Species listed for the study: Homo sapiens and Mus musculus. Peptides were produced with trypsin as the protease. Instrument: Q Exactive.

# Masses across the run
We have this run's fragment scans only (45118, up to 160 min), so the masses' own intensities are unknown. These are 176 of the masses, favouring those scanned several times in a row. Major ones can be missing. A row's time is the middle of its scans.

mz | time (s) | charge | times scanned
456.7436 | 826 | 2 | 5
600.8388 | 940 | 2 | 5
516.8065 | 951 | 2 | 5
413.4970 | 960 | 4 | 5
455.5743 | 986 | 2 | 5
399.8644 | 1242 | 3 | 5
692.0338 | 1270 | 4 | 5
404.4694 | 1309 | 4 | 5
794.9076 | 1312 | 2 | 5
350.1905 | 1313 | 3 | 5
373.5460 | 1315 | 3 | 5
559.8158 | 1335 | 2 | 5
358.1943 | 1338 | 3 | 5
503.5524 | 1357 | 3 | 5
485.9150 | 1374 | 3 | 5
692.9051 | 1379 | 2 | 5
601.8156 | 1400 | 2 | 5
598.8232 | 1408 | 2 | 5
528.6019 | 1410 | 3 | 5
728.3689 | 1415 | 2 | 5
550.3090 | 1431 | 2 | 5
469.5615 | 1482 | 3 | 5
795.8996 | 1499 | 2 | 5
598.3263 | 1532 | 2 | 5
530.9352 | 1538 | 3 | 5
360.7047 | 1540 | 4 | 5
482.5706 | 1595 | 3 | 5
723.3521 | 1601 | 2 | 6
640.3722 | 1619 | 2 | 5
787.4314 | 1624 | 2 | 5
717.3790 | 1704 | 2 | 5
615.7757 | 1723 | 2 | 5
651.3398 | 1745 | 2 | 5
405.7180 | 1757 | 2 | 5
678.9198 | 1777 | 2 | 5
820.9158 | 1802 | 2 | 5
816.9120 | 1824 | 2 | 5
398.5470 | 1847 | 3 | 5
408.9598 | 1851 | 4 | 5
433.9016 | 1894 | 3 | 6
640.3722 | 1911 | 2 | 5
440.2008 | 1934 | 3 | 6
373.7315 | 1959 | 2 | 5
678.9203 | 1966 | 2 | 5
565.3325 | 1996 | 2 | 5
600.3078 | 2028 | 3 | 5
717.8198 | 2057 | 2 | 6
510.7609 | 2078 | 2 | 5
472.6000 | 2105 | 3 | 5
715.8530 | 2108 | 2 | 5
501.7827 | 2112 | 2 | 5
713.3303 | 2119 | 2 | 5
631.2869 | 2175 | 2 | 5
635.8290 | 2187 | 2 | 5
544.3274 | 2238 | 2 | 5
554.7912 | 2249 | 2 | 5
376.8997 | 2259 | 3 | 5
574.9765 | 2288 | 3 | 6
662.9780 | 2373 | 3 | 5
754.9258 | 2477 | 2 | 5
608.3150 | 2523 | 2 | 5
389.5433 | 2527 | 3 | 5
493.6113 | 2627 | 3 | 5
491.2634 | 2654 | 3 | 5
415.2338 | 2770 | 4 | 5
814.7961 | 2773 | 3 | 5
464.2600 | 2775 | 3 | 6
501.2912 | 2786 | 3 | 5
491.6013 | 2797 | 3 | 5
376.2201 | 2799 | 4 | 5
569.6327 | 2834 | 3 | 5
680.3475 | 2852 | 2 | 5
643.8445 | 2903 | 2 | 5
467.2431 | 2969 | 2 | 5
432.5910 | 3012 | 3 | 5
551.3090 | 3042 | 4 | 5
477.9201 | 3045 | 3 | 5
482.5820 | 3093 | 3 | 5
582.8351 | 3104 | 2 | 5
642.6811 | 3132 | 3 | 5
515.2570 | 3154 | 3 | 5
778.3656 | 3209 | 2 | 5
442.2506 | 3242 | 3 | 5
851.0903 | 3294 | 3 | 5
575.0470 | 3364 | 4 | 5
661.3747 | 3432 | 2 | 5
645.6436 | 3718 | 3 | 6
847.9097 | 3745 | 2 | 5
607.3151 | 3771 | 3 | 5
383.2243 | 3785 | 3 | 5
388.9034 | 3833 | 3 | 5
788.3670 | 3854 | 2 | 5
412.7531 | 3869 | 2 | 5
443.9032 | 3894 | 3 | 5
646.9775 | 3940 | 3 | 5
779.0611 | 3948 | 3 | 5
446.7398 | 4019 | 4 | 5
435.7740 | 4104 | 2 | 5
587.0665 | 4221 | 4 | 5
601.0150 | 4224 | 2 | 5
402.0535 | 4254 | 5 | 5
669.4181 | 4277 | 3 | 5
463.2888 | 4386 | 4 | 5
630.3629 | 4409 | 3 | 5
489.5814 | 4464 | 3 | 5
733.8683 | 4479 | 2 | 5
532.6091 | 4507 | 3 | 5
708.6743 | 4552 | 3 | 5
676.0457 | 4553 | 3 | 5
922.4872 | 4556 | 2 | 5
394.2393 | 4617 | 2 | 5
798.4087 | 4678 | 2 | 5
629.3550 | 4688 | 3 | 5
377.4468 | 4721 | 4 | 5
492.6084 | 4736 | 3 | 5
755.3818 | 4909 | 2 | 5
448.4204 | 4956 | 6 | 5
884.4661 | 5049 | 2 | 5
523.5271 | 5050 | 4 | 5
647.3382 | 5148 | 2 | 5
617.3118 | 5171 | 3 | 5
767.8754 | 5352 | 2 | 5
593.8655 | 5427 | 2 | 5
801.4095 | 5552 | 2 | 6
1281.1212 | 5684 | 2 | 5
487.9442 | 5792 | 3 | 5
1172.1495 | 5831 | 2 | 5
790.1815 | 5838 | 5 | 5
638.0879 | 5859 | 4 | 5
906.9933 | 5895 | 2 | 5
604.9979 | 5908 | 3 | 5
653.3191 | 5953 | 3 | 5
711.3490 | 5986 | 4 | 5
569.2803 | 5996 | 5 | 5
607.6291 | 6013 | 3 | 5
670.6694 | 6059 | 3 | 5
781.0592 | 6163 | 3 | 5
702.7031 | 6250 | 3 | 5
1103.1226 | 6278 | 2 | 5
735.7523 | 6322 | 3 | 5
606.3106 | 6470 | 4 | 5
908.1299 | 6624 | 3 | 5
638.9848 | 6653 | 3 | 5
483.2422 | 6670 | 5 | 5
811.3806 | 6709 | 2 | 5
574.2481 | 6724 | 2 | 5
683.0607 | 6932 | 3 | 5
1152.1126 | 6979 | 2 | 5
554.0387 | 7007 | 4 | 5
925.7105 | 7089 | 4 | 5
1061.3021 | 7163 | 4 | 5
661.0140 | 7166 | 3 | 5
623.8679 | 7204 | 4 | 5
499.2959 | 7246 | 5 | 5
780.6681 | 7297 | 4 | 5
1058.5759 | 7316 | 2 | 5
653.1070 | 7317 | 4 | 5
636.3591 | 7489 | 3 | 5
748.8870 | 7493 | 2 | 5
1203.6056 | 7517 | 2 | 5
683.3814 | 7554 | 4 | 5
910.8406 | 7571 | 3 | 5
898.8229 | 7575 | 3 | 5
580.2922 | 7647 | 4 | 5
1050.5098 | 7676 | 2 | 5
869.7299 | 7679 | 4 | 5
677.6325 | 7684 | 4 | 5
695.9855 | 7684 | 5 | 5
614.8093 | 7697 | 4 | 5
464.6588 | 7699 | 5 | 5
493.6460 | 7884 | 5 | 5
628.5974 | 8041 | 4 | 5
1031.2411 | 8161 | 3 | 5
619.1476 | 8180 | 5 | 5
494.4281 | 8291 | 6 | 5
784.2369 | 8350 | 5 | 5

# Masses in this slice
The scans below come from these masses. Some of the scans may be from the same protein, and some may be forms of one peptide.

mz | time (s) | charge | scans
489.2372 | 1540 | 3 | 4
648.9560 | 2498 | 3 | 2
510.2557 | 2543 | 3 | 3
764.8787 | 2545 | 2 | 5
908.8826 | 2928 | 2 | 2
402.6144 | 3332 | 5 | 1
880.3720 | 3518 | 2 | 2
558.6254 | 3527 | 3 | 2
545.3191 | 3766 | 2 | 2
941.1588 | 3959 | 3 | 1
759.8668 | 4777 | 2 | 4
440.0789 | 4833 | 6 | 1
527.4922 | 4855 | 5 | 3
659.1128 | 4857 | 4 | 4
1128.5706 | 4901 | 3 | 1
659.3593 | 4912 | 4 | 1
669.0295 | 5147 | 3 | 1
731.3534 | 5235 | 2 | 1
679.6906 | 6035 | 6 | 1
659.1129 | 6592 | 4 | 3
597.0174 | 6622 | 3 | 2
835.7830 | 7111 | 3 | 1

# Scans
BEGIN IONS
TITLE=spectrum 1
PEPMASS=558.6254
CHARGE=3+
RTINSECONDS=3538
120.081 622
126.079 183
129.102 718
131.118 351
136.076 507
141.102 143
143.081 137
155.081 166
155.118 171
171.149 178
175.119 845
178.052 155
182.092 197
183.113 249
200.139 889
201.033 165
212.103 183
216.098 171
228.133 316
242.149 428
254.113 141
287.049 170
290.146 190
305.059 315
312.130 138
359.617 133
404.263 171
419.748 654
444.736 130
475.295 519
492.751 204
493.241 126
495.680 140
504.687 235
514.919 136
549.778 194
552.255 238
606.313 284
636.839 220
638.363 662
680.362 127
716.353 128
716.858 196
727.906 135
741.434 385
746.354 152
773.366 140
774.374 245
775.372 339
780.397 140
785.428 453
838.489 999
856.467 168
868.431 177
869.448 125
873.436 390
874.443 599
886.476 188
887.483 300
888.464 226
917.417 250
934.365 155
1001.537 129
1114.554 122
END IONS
Candidate: NLSSPSSYPPAVNKGR (confidence 0.99)
From: Isoform 2 of NADH dehydrogenase [ubiquinone] flavoprotein 3, mitochondrial (NDUFV3, P56181-2)
Peak annotations:
136.076  imm(Y)
175.119  y1
200.139  a2
228.133  b2
419.748  y8^2
636.839  y12^2
680.362  y13^2
741.434  y7
838.489  y8

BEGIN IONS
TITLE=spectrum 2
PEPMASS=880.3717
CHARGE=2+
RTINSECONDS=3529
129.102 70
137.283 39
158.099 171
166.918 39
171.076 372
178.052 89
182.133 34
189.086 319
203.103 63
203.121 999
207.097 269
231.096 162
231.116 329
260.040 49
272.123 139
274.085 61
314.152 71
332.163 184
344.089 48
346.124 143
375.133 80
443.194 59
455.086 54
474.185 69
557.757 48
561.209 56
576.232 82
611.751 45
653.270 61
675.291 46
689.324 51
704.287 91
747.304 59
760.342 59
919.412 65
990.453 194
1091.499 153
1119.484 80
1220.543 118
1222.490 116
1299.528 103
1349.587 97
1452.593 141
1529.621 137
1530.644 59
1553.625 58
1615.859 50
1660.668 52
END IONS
Candidate: MVTEDQSKATEECTST (confidence 0.99)
From: Large ribosomal subunit protein mL39 (MRPL39, Q9NYK5)
Peak annotations:
189.086  y2-H2O
203.103  internal TE-CO
203.121  a2
207.097  y2
231.096  internal TE
231.116  b2
314.152  b3-H2O
332.163  b3
346.124  internal TED
443.194  b4-H2O
576.232  b5
675.291  b12^2
704.287  b6
919.412  b8
990.453  b9
1091.499  b10
1220.543  b11
1299.528  y12
1349.587  b12
1452.593  b13
1529.621  y14

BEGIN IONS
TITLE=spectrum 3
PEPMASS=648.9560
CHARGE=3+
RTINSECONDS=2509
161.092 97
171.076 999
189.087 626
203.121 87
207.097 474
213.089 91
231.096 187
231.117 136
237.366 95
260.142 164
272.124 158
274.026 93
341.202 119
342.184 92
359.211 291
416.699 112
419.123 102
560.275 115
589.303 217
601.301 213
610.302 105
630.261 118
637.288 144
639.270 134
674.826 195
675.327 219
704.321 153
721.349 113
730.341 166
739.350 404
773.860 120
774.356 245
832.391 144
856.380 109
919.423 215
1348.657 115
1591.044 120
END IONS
Candidate: KMVTEDQSKATEEC[+57.0215]TST (confidence 0.99)
From: Large ribosomal subunit protein mL39 (MRPL39, Q9NYK5)
Peak annotations:
189.087  y2-H2O
203.121  internal MV-CO
207.097  y2
213.089  internal TE-H2O
231.096  internal TE
231.117  internal MV
260.142  b2
341.202  b3-H2O
342.184  b3-NH3
359.211  b3
416.699  b7^2
419.123  internal EEC[+57.0215]
589.303  b5
601.301  b11-H2O^2
610.302  b11^2
674.826  b12^2
675.327  b12^2 13C
704.321  b6
730.341  b13-H2O^2
739.350  b13^2
832.391  b7
919.423  b8
1348.657  b12

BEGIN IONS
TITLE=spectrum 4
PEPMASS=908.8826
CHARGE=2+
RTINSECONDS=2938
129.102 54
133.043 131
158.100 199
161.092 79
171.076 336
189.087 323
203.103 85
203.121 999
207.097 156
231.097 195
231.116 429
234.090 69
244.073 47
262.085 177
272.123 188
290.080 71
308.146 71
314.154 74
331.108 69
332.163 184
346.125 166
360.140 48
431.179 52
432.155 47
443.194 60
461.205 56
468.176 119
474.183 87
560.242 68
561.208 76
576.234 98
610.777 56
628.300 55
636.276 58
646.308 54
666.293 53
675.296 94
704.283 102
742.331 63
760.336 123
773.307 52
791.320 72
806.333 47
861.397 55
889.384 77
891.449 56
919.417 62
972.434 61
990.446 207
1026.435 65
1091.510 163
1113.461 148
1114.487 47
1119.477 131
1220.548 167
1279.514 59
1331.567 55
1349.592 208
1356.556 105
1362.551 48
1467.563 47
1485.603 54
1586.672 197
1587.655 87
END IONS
Against scan 2, the neutral mass is about 57.02 Da heavier. Recurring here: scan 2's b6, b8, b9, b10, b11, b12, b12^2 and y2. Shifted by that mass: that scan's y12 to 1356.556, y14 to 1586.672.
Candidate: MVTEDQSKATEEC[+57.0215]TST (confidence 0.99)
From: Large ribosomal subunit protein mL39 (MRPL39, Q9NYK5)
Peak annotations:
133.043  imm(C(cam))
189.087  y2-H2O
203.103  internal TE-CO
203.121  a2
207.097  y2
231.097  internal TE
231.116  b2
234.090  internal C[+57.0215]T-CO
244.073  internal C[+57.0215]T-H2O
262.085  internal C[+57.0215]T
290.080  internal EC[+57.0215]
308.146  y3
314.154  b3-H2O
332.163  b3
346.125  internal TED
360.140  internal TEE
431.179  internal ATEE
443.194  b4-H2O
461.205  b4
468.176  y4
474.183  internal TEDQ
576.234  b5
610.777  b11^2
666.293  b12-H2O^2
675.296  b12^2
704.283  b6
773.307  b7-H2O
791.320  b7
919.417  b8
972.434  b9-H2O
990.446  b9
1026.435  y9
1091.510  b10
1113.461  y10
1220.548  b11
1331.567  b12-H2O
1349.592  b12
1356.556  y12
1467.563  y13-H2O
1485.603  y13
1586.672  y14

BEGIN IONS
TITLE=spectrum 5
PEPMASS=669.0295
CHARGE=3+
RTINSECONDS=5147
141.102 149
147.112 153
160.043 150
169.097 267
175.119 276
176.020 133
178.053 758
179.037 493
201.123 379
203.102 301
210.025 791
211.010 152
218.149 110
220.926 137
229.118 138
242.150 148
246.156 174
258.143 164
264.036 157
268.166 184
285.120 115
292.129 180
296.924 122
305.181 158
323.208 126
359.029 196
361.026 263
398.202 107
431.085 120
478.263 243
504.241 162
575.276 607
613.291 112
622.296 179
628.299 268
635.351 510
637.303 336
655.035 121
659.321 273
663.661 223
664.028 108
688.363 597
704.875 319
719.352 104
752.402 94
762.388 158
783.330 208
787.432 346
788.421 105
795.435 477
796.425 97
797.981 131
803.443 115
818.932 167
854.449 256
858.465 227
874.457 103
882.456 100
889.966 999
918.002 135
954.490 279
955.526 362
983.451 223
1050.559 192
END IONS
Candidate: SGLSAPPKGSPAPAVLAEEAR (confidence 0.99)
From: Isoform 2 of NADH dehydrogenase [ubiquinone] flavoprotein 3, mitochondrial (NDUFV3, P56181-2)
Peak annotations:
175.119  y1
246.156  y2
258.143  b3
268.166  internal PAV
323.208  internal PPK
398.202  b5-H2O
478.263  y9^2
504.241  y4
575.276  y5
688.363  y6
787.432  y7
795.435  b9
858.465  y8
874.457  y18^2
882.456  b10
955.526  y9
1050.559  b12

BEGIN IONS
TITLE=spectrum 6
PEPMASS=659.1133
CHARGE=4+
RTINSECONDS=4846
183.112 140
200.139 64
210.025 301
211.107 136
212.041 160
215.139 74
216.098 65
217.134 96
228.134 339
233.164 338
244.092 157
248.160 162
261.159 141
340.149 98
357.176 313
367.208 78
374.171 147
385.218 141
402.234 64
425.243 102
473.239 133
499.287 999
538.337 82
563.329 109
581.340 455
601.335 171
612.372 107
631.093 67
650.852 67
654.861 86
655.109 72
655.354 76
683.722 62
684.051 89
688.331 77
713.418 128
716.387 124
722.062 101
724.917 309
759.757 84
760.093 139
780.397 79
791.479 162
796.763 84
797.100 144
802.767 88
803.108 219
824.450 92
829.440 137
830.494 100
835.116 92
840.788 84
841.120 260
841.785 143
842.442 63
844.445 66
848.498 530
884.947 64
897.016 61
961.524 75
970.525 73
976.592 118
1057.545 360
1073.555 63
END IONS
Candidate: LNEIDKESQKPFEVKGPLPVHTK (confidence 0.99)
From: Isoform 2 of NADH dehydrogenase [ubiquinone] flavoprotein 3, mitochondrial (NDUFV3, P56181-2)
Peak annotations:
200.139  a2
211.107  b2-NH3
216.098  internal SQ
228.134  b2
244.092  internal NE
248.160  y2
340.149  b3-NH3
357.176  b3
367.208  y3-H2O
374.171  internal PFE
385.218  y3
402.234  y11^3
473.239  internal PFEV
538.337  y10^2
563.329  y5-H2O
581.340  y5
601.335  internal PFEVK
654.861  parent-NH3^4
655.109  parent-NH3^4 13C
655.354  parent-NH3^4 13C2
683.722  y18^3
684.051  y18^3 13C
722.062  y19^3
724.917  y13^2
759.757  y20^3
760.093  y20^3 13C
791.479  y7
802.767  y21^3
803.108  y21^3 13C
830.494  y8-H2O
840.788  y22^3
848.498  y8
884.947  b15-NH3^2
976.592  y9

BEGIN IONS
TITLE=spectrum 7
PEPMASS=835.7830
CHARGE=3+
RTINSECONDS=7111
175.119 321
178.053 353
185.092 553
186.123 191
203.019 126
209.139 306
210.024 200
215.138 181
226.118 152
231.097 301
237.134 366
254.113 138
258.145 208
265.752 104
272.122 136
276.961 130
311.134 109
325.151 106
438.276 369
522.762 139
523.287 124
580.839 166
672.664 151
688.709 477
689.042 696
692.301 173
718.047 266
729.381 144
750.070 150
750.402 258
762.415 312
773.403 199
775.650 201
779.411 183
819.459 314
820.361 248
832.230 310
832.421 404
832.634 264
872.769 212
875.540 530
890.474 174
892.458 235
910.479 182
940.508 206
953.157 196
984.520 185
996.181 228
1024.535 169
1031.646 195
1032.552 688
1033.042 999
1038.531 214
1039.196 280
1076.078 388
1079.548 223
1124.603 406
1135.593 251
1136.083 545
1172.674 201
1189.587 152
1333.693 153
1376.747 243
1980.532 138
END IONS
Candidate: VASPSPSGSVLFTDEGVPKFLSRK (confidence 0.90)
From: Isoform 2 of NADH dehydrogenase [ubiquinone] flavoprotein 3, mitochondrial (NDUFV3, P56181-2)
Peak annotations:
254.113  internal SPS-H2O
258.145  b3
272.122  internal SPS
438.276  y7^2
580.839  y10^2
750.070  y21^3
750.402  y21^3 13C
762.415  y13^2
875.540  y7
940.508  y17^2
1031.646  y9
1032.552  y19^2
1076.078  y20^2
1124.603  y21^2
1376.747  y12

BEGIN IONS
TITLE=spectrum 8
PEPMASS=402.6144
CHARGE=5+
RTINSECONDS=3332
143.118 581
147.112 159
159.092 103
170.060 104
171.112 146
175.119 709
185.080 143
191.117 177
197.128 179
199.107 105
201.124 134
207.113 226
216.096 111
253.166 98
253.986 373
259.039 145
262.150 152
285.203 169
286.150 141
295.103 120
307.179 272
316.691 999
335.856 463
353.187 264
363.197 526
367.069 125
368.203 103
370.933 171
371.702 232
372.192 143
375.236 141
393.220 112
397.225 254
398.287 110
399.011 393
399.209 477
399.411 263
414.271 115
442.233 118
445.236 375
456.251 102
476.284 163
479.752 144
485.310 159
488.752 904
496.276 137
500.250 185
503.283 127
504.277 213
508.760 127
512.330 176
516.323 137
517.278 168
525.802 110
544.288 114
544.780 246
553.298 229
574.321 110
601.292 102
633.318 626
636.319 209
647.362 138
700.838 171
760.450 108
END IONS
Candidate: GGLRKPEASHSFENRAPR (confidence 0.90)
From: Isoform 2 of NADH dehydrogenase [ubiquinone] flavoprotein 3, mitochondrial (NDUFV3, P56181-2)
Peak annotations:
175.119  y1
307.179  y5^2
371.702  y6^2
398.287  internal LRK
399.011  parent-H2O^5
399.209  parent-NH3^5
399.411  parent-NH3^5 13C
445.236  y7^2
479.752  y8-H2O^2
488.752  y8^2
512.330  b5
517.278  b10^2
636.319  y11^2
700.838  y12^2

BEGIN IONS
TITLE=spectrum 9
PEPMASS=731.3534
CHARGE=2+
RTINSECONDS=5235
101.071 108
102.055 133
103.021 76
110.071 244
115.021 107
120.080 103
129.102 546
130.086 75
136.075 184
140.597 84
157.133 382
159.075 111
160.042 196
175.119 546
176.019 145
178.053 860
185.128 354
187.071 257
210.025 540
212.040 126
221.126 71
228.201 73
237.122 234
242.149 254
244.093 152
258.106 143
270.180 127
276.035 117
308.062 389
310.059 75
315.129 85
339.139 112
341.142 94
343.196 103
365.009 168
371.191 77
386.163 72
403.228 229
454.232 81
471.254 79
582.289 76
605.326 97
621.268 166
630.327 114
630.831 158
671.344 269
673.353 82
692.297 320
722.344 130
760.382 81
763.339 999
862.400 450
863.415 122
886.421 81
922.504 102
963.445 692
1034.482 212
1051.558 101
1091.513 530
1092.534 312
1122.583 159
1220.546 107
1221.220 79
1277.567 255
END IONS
Candidate: LAGEGATVAACDLDR (confidence 0.99)
From: (3R)-3-hydroxyacyl-CoA dehydrogenase (HSD17B8, Q92506)
Peak annotations:
102.055  imm(E)
157.133  a2
159.075  internal GE-CO
175.119  y1
185.128  b2
187.071  internal GE
242.149  b3
244.093  internal GEG
258.106  internal AGE
315.129  internal AGEG
343.196  a4
371.191  b4
403.228  y3
582.289  b7-H2O
621.268  y5
692.297  y6
722.344  parent-H2O^2
763.339  y7
862.400  y8
963.445  y9
1034.482  y10
1091.513  y11
1220.546  y12
1277.567  y13

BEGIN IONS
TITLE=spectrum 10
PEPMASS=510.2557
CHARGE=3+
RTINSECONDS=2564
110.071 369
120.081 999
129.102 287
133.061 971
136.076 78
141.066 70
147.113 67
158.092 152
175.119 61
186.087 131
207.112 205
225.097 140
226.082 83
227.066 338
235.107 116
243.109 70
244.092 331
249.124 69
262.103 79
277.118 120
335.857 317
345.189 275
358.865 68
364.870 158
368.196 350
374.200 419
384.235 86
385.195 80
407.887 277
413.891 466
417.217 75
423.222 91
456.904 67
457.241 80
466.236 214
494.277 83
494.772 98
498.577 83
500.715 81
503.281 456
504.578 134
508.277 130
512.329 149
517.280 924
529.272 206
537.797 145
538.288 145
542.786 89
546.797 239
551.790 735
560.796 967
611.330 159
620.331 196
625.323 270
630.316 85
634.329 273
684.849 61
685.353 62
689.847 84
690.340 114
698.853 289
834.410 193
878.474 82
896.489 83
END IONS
Candidate: GGLRKPEASHSFEN (confidence 0.99)
From: Isoform 2 of NADH dehydrogenase [ubiquinone] flavoprotein 3, mitochondrial (NDUFV3, P56181-2)
Peak annotations:
110.071  imm(H)
120.081  imm(F)
133.061  y1
207.112  internal SF-CO
225.097  internal SH
235.107  internal SF
244.092  y2-H2O
249.124  internal FE-CO
262.103  y2
277.118  internal FE
384.235  b4
504.578  parent-NH3^3
508.277  b10-H2O^2
512.329  b5
517.280  b10^2
551.790  b11-H2O^2
560.796  b11^2
625.323  b12-H2O^2
634.329  b12^2
689.847  b13-H2O^2
690.340  b13-NH3^2
698.853  b13^2
896.489  b9

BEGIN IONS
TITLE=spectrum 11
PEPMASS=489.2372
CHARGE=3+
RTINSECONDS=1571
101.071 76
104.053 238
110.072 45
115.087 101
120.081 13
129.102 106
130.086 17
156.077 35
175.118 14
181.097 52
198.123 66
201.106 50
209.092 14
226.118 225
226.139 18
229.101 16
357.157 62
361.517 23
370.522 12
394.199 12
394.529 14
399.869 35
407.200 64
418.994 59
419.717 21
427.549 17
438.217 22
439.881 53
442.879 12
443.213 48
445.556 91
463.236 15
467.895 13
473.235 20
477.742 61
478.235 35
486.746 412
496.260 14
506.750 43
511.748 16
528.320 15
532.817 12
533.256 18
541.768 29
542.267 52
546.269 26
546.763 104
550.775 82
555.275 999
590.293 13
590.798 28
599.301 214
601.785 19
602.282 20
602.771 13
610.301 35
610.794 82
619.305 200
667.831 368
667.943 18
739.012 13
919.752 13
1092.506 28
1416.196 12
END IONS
Candidate: MPQPSSGRESPRH (confidence 0.99)
From: Isoform 2 of NADH dehydrogenase [ubiquinone] flavoprotein 3, mitochondrial (NDUFV3, P56181-2) (or a close relative)
Peak annotations:
101.071  imm(Q)
104.053  imm(M)
110.072  imm(H)
156.077  y1
198.123  internal PQ-CO
201.106  a2
226.118  internal PQ
229.101  b2
357.157  b3
370.522  y10^3
419.717  y7^2
445.556  y12^3
463.236  y8^2
496.260  y4
506.750  y9^2
546.269  y10-H2O^2
546.763  y10-NH3^2
555.275  y10^2
610.301  y11-H2O^2
610.794  y11-NH3^2
619.305  y11^2
667.831  y12^2
1092.506  y10-NH3

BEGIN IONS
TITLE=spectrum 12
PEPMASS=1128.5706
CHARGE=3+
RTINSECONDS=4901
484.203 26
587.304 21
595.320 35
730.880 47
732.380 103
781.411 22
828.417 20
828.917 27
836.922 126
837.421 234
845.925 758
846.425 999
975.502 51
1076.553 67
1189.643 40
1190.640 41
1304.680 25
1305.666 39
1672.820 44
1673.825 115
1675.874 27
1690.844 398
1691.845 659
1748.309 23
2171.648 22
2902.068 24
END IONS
Candidate: no peptide assigned

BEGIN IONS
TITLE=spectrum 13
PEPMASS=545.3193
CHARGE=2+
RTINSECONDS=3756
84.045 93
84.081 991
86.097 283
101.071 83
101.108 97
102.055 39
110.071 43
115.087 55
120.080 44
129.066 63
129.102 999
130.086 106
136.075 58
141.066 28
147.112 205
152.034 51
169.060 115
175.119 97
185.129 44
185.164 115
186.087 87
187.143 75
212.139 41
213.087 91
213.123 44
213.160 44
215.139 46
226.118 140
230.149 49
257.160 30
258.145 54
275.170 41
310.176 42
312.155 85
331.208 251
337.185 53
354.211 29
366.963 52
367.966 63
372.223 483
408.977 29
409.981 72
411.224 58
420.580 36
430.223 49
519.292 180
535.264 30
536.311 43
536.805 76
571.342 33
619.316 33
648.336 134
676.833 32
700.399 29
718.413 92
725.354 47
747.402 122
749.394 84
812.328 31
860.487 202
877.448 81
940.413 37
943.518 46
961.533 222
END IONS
Candidate: KTLVEFPQK (confidence 0.99)
From: Isoform 2 of NADH dehydrogenase [ubiquinone] flavoprotein 3, mitochondrial (NDUFV3, P56181-2)
Peak annotations:
84.045  imm(E-H2O)
84.081  imm(K-NH3)
86.097  imm(L/I)
101.071  imm(Q)
101.108  a1
102.055  imm(E)
120.080  imm(F)
129.102  y1-H2O
130.086  y1-NH3
147.112  y1
212.139  b2-H2O
213.123  b2-NH3
230.149  b2
257.160  y2-H2O
258.145  y2-NH3
275.170  y2
354.211  y3-H2O
372.223  y3
519.292  y4
536.311  parent-H2O^2
536.805  parent-NH3^2
571.342  b5
648.336  y5
700.399  b6-H2O
718.413  b6
747.402  y6
860.487  y7
943.518  b8
961.533  y8

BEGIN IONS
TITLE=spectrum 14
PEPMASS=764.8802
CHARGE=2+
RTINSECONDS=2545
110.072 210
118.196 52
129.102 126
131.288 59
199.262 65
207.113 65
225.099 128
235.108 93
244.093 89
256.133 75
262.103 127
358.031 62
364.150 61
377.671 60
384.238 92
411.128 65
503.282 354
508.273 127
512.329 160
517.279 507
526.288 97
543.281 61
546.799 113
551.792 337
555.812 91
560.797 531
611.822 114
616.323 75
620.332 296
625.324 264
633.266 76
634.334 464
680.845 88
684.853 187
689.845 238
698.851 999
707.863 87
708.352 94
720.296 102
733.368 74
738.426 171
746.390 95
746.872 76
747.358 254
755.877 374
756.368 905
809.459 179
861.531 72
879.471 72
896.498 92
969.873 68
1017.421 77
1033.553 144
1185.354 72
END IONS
The same neutral mass as scan 10, in a different charge state and at about the same time. Shared peaks include that scan's b4, b5, b9, b10^2, b11^2, b12^2, b13^2 and y2.
Candidate: GGLRKPEASHSFEN (confidence 0.99)
From: Isoform 2 of NADH dehydrogenase [ubiquinone] flavoprotein 3, mitochondrial (NDUFV3, P56181-2)
Peak annotations:
110.072  imm(H)
207.113  internal SF-CO
225.099  internal SH
235.108  internal SF
244.093  y2-H2O
262.103  y2
364.150  internal SFE
384.238  b4
508.273  b10-H2O^2
512.329  b5
517.279  b10^2
551.792  b11-H2O^2
560.797  b11^2
625.324  b12-H2O^2
633.266  y5
634.334  b12^2
689.845  b13-H2O^2
698.851  b13^2
707.863  y12^2
720.296  y6
738.426  b7
755.877  parent-H2O^2
756.368  parent-NH3^2
809.459  b8
879.471  b9-NH3
896.498  b9
1017.421  y9
1033.553  b10

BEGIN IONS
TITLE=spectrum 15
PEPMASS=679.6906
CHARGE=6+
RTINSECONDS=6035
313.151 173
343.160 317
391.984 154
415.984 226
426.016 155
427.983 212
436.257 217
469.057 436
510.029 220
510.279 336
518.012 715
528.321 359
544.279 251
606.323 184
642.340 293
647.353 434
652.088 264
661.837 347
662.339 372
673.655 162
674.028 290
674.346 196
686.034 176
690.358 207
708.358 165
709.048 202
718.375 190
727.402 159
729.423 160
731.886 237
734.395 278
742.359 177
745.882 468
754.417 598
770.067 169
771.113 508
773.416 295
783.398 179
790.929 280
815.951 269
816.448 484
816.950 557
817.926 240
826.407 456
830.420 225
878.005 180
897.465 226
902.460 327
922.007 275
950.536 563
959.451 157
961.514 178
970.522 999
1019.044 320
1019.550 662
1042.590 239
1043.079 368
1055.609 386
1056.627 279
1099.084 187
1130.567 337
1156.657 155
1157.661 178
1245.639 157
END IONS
Candidate: GSPAPAVLAEEARAEGQLQASPPGAAEGHLEKPVPEPQRK with an M+3 precursor (confidence 0.50); else GSPAPAVLAEEARAEGQLQ[+0.9840]ASPPGAAEGHLEKPVPEPQRK with an M+2 precursor (confidence 0.05); else other (confidence 0.45)
The 1 Da shift has two readings: isotope or deamidation.
From: Isoform 2 of NADH dehydrogenase [ubiquinone] flavoprotein 3, mitochondrial (NDUFV3, P56181-2), if the peptide is right
Peak annotations for the leading candidate:
313.151  b4
436.257  internal PAPAV
528.321  y4
647.353  y18^3
729.423  y12^2
754.417  y6
817.926  b17^2
922.007  y17^2
950.536  y8
961.514  y18-H2O^2
970.522  y18^2
1019.044  y19^2
1019.550  y19^2 13C

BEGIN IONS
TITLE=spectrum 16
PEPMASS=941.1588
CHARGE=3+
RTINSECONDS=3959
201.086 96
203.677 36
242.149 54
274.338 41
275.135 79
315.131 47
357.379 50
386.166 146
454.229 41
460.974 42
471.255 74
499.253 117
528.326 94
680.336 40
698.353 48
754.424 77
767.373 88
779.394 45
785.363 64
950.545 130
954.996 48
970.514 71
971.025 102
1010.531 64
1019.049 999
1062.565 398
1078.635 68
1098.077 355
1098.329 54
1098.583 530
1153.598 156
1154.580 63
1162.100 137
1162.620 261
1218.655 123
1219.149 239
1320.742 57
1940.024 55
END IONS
Candidate: AEGQLQASPPGAAEGHLEKPVPEPQRK (confidence 0.90)
From: Isoform 2 of NADH dehydrogenase [ubiquinone] flavoprotein 3, mitochondrial (NDUFV3, P56181-2)
Peak annotations:
201.086  b2
242.149  internal QL
315.131  internal EGQ
386.166  b4
471.255  a5
499.253  b5
528.326  y4
680.336  b7-H2O
698.353  b7
754.424  y6
767.373  b8-H2O
950.545  y8
970.514  y18^2
1010.531  y19-NH3^2
1019.049  y19^2
1062.565  y20^2
1078.635  y9
1098.077  y21^2
1098.583  y21^2 13C
1153.598  y22-NH3^2
1162.100  y22^2
1218.655  y23^2
1219.149  y23^2 13C
1320.742  y11
1940.024  y18

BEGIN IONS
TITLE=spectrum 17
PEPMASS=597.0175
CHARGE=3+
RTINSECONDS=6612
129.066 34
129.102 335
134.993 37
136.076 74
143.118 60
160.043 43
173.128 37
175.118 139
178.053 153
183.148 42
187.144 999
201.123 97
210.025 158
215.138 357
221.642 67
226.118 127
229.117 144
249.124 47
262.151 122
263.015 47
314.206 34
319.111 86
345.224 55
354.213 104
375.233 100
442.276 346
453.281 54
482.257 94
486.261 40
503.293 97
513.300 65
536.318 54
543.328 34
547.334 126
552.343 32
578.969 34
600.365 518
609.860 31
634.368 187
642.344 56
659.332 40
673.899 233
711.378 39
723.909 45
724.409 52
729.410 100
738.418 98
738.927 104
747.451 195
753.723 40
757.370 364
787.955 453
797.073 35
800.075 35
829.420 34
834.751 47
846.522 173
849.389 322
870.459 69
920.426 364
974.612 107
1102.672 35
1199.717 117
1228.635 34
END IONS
Candidate: TLVEFPQKVLSPFRK (confidence 0.99)
From: Isoform 2 of NADH dehydrogenase [ubiquinone] flavoprotein 3, mitochondrial (NDUFV3, P56181-2)
Peak annotations:
129.102  y1-H2O
173.128  internal LS-CO
187.144  a2
201.123  internal LS
215.138  b2
226.118  internal PQ
229.117  internal VE
314.206  b3
354.213  internal PQK
453.281  internal PQKV
543.328  y9-NH3^2
547.334  y4
600.365  y10^2
634.368  y5
673.899  y11^2
729.410  y12-H2O^2
738.418  y12^2
747.451  y6
787.955  y13^2
846.522  y7
974.612  y8
1102.672  y9
1199.717  y10

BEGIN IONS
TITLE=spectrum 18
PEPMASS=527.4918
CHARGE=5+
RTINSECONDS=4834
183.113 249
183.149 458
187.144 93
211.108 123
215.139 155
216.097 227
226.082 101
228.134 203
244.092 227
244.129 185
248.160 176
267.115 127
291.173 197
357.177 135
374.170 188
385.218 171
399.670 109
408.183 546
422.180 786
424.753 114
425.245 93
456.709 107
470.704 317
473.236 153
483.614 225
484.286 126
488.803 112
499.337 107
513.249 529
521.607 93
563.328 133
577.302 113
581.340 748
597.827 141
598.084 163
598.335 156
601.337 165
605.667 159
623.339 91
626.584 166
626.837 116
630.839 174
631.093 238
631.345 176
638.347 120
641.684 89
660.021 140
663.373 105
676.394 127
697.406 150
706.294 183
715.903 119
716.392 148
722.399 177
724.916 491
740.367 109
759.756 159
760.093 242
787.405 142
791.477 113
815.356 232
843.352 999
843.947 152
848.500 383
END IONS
The same neutral mass as scan 6, at another charge and at about the same time. The peaks in common include scan 6's b3, y2, y3, y5, y7, y8, y13^2 and y20^3.
Candidate: LNEIDKESQKPFEVKGPLPVHTK (confidence 0.99)
From: Isoform 2 of NADH dehydrogenase [ubiquinone] flavoprotein 3, mitochondrial (NDUFV3, P56181-2)
Peak annotations:
211.108  b2-NH3
228.134  b2
248.160  y2
291.173  y5^2
357.177  b3
374.170  internal PFE
385.218  y3
424.753  y8^2
473.236  internal KESQ
483.614  y13^3
484.286  y4
488.803  y9^2
563.328  y5-H2O
581.340  y5
601.337  internal PFEVK
676.394  y12^2
715.903  y13-H2O^2
724.916  y13^2
759.756  y20^3
760.093  y20^3 13C
791.477  y7
848.500  y8

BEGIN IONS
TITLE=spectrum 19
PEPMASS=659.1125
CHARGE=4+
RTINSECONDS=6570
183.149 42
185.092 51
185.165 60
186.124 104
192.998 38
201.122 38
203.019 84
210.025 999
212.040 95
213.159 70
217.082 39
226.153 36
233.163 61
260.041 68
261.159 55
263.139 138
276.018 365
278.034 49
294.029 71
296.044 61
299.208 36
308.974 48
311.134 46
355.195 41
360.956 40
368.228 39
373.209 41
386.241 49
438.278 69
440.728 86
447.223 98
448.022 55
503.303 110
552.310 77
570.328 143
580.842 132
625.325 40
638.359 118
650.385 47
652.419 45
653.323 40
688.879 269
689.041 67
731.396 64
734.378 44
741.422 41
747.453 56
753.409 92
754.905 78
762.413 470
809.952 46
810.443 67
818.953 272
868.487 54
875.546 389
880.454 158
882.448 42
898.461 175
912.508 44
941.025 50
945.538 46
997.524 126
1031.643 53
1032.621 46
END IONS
Compared with scan 7, the neutral mass is about 128.09 Da heavier. Recurring here: that scan's y7, y7^2, y9, y10^2 and y13^2. Moved by the same mass: scan 7's b3 to 386.241 (b4 here).
Candidate: KVASPSPSGSVLFTDEGVPKFLSRK (confidence 0.90)
From: Isoform 2 of NADH dehydrogenase [ubiquinone] flavoprotein 3, mitochondrial (NDUFV3, P56181-2)
Peak annotations:
185.092  internal SP
185.165  internal VL-CO
201.122  internal LS
213.159  internal VL
217.082  internal TD
226.153  internal PK
233.163  internal LF-CO
261.159  internal LF
299.208  b3
355.195  internal VASP
368.228  b4-H2O
386.241  b4
438.278  y7^2
440.728  b10-H2O^2
552.310  b6-H2O
570.328  b6
580.842  y10^2
638.359  y11^2
688.879  y12^2
753.409  y13-H2O^2
762.413  y13^2
809.952  y14-H2O^2
810.443  y14-NH3^2
818.953  y14^2
868.487  y15^2
875.546  y7
880.454  b10-H2O
898.461  b10
997.524  b11
1031.643  y9

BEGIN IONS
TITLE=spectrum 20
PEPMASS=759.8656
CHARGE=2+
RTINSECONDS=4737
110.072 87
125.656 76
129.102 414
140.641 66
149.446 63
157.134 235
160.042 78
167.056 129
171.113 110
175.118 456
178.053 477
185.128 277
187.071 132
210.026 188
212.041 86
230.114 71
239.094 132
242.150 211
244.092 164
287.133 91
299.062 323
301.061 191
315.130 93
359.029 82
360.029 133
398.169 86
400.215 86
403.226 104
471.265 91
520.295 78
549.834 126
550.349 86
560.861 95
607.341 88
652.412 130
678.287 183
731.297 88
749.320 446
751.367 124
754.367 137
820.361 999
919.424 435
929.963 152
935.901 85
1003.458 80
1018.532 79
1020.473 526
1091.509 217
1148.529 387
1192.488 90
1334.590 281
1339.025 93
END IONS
Against scan 9, the neutral mass is about 57.02 Da heavier. The peaks in common include scan 9's b2, b3, y1 and y3. Shifted by that mass: that scan's y5 to 678.287, y6 to 749.320, y7 to 820.361, y8 to 919.424, y9 to 1020.473.
Candidate: LAGEGATVAAC[+57.0215]DLDR (confidence 0.99)
From: (3R)-3-hydroxyacyl-CoA dehydrogenase (HSD17B8, Q92506)
Peak annotations:
157.134  a2
171.113  internal VA
175.118  y1
185.128  b2
187.071  internal GE
230.114  internal GAT
242.150  b3
244.092  internal GEG
315.130  internal AGEG
403.226  y3
678.287  y5
749.320  y6
820.361  y7
919.424  y8
1003.458  y9-NH3
1020.473  y9
1091.509  y10
1148.529  y11
1334.590  y13

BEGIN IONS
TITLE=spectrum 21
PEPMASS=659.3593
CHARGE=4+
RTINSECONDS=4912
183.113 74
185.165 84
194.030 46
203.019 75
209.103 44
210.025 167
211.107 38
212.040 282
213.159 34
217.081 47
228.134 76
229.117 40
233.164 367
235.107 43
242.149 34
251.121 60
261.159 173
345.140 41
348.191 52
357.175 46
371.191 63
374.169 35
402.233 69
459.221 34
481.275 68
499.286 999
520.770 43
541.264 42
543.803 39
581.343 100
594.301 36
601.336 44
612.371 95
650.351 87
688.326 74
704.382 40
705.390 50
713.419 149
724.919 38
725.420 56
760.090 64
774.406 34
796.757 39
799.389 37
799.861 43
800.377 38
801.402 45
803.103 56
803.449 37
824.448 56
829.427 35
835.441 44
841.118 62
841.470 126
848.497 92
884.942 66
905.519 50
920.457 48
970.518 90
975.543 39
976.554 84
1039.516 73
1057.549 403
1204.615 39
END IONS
Candidate: LNEIDKESQKPFEVKGPLPVHTK with an M+1 precursor (confidence 0.40); else LNEIDKESQ[+0.9840]KPFEVKGPLPVHTK (confidence 0.15); else other (confidence 0.45)
The 1 Da shift has two readings: isotope or deamidation.
From: Isoform 2 of NADH dehydrogenase [ubiquinone] flavoprotein 3, mitochondrial (NDUFV3, P56181-2), if the peptide is right
Peak annotations for the leading candidate:
211.107  b2-NH3
228.134  b2
348.191  b6-H2O^2
357.175  b3
402.233  y11^3
581.343  y5
724.919  y13^2
725.420  y13^2 13C
829.427  b14^2
848.497  y8
970.518  b17^2
1039.516  b9-H2O

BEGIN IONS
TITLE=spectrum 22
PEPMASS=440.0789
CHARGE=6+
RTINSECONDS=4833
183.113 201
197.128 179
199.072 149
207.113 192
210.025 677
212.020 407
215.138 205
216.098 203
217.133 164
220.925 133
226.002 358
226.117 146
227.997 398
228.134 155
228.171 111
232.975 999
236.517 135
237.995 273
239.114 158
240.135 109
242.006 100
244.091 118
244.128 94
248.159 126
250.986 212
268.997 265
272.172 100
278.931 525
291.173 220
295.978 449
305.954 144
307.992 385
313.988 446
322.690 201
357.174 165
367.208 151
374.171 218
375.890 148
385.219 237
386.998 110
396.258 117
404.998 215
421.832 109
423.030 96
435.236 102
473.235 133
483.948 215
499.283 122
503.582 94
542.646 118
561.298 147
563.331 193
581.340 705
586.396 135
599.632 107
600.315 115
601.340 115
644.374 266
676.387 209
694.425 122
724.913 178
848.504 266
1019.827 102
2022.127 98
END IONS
Candidate: LNEIDKESQKPFEVKGPLPVHTK with an M+2 precursor (confidence 0.90)
From: Isoform 2 of NADH dehydrogenase [ubiquinone] flavoprotein 3, mitochondrial (NDUFV3, P56181-2)
Peak annotations:
228.134  b2
248.159  y2
291.173  y5^2
357.174  b3
367.208  y3-H2O
385.219  y3
563.331  y5-H2O
581.340  y5
676.387  y12^2
694.425  y6
724.913  y13^2
848.504  y8

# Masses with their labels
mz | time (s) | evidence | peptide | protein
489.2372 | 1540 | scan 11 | MPQPSSGRESPRH | NDUFV3 (or a close relative)
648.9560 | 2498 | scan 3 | KMVTEDQSKATEEC[+57.0215]TST | MRPL39
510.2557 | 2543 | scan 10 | GGLRKPEASHSFEN | NDUFV3
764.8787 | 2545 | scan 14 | GGLRKPEASHSFEN | NDUFV3
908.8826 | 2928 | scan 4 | MVTEDQSKATEEC[+57.0215]TST | MRPL39
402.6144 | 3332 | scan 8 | GGLRKPEASHSFENRAPR | NDUFV3
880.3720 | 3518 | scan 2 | MVTEDQSKATEECTST | MRPL39
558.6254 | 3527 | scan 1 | NLSSPSSYPPAVNKGR | NDUFV3
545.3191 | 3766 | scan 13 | KTLVEFPQK | NDUFV3
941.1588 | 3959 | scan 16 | AEGQLQASPPGAAEGHLEKPVPEPQRK | NDUFV3
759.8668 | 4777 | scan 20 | LAGEGATVAAC[+57.0215]DLDR | HSD17B8
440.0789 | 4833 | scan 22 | LNEIDKESQKPFEVKGPLPVHTK with an M+2 precursor | NDUFV3
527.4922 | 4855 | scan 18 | LNEIDKESQKPFEVKGPLPVHTK | NDUFV3
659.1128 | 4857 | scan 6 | LNEIDKESQKPFEVKGPLPVHTK | NDUFV3
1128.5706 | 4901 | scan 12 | unassigned | -
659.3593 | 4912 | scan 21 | LNEIDKESQKPFEVKGPLPVHTK with an M+1 precursor (only a guess) | NDUFV3, if the peptide is right
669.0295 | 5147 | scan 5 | SGLSAPPKGSPAPAVLAEEAR | NDUFV3
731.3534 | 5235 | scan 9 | LAGEGATVAACDLDR | HSD17B8
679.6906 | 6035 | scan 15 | GSPAPAVLAEEARAEGQLQASPPGAAEGHLEKPVPEPQRK with an M+3 precursor (only a guess) | NDUFV3, if the peptide is right
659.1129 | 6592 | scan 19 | KVASPSPSGSVLFTDEGVPKFLSRK | NDUFV3
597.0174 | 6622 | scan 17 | TLVEFPQKVLSPFRK | NDUFV3
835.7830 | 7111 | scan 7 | VASPSPSGSVLFTDEGVPKFLSRK | NDUFV3

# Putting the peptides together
- Scans 1, 5, 6, 7, 8, 10, 11, 13, 14, 16, 17, 18, 19 and 22: 11 peptides of Isoform 2 of NADH dehydrogenase [ubiquinone] flavoprotein 3, mitochondrial (NDUFV3, P56181-2). These scans cover residues 79-134, 183-200, 274-344 and 461-473 of its 473 residues. 1 of the peptides could also come from a close relative. Scans 15 and 21 may belong here too.
- Scans 2, 3 and 4: 2 peptides of Large ribosomal subunit protein mL39 (MRPL39, Q9NYK5). These scans cover residues 322-338 of its 338 residues.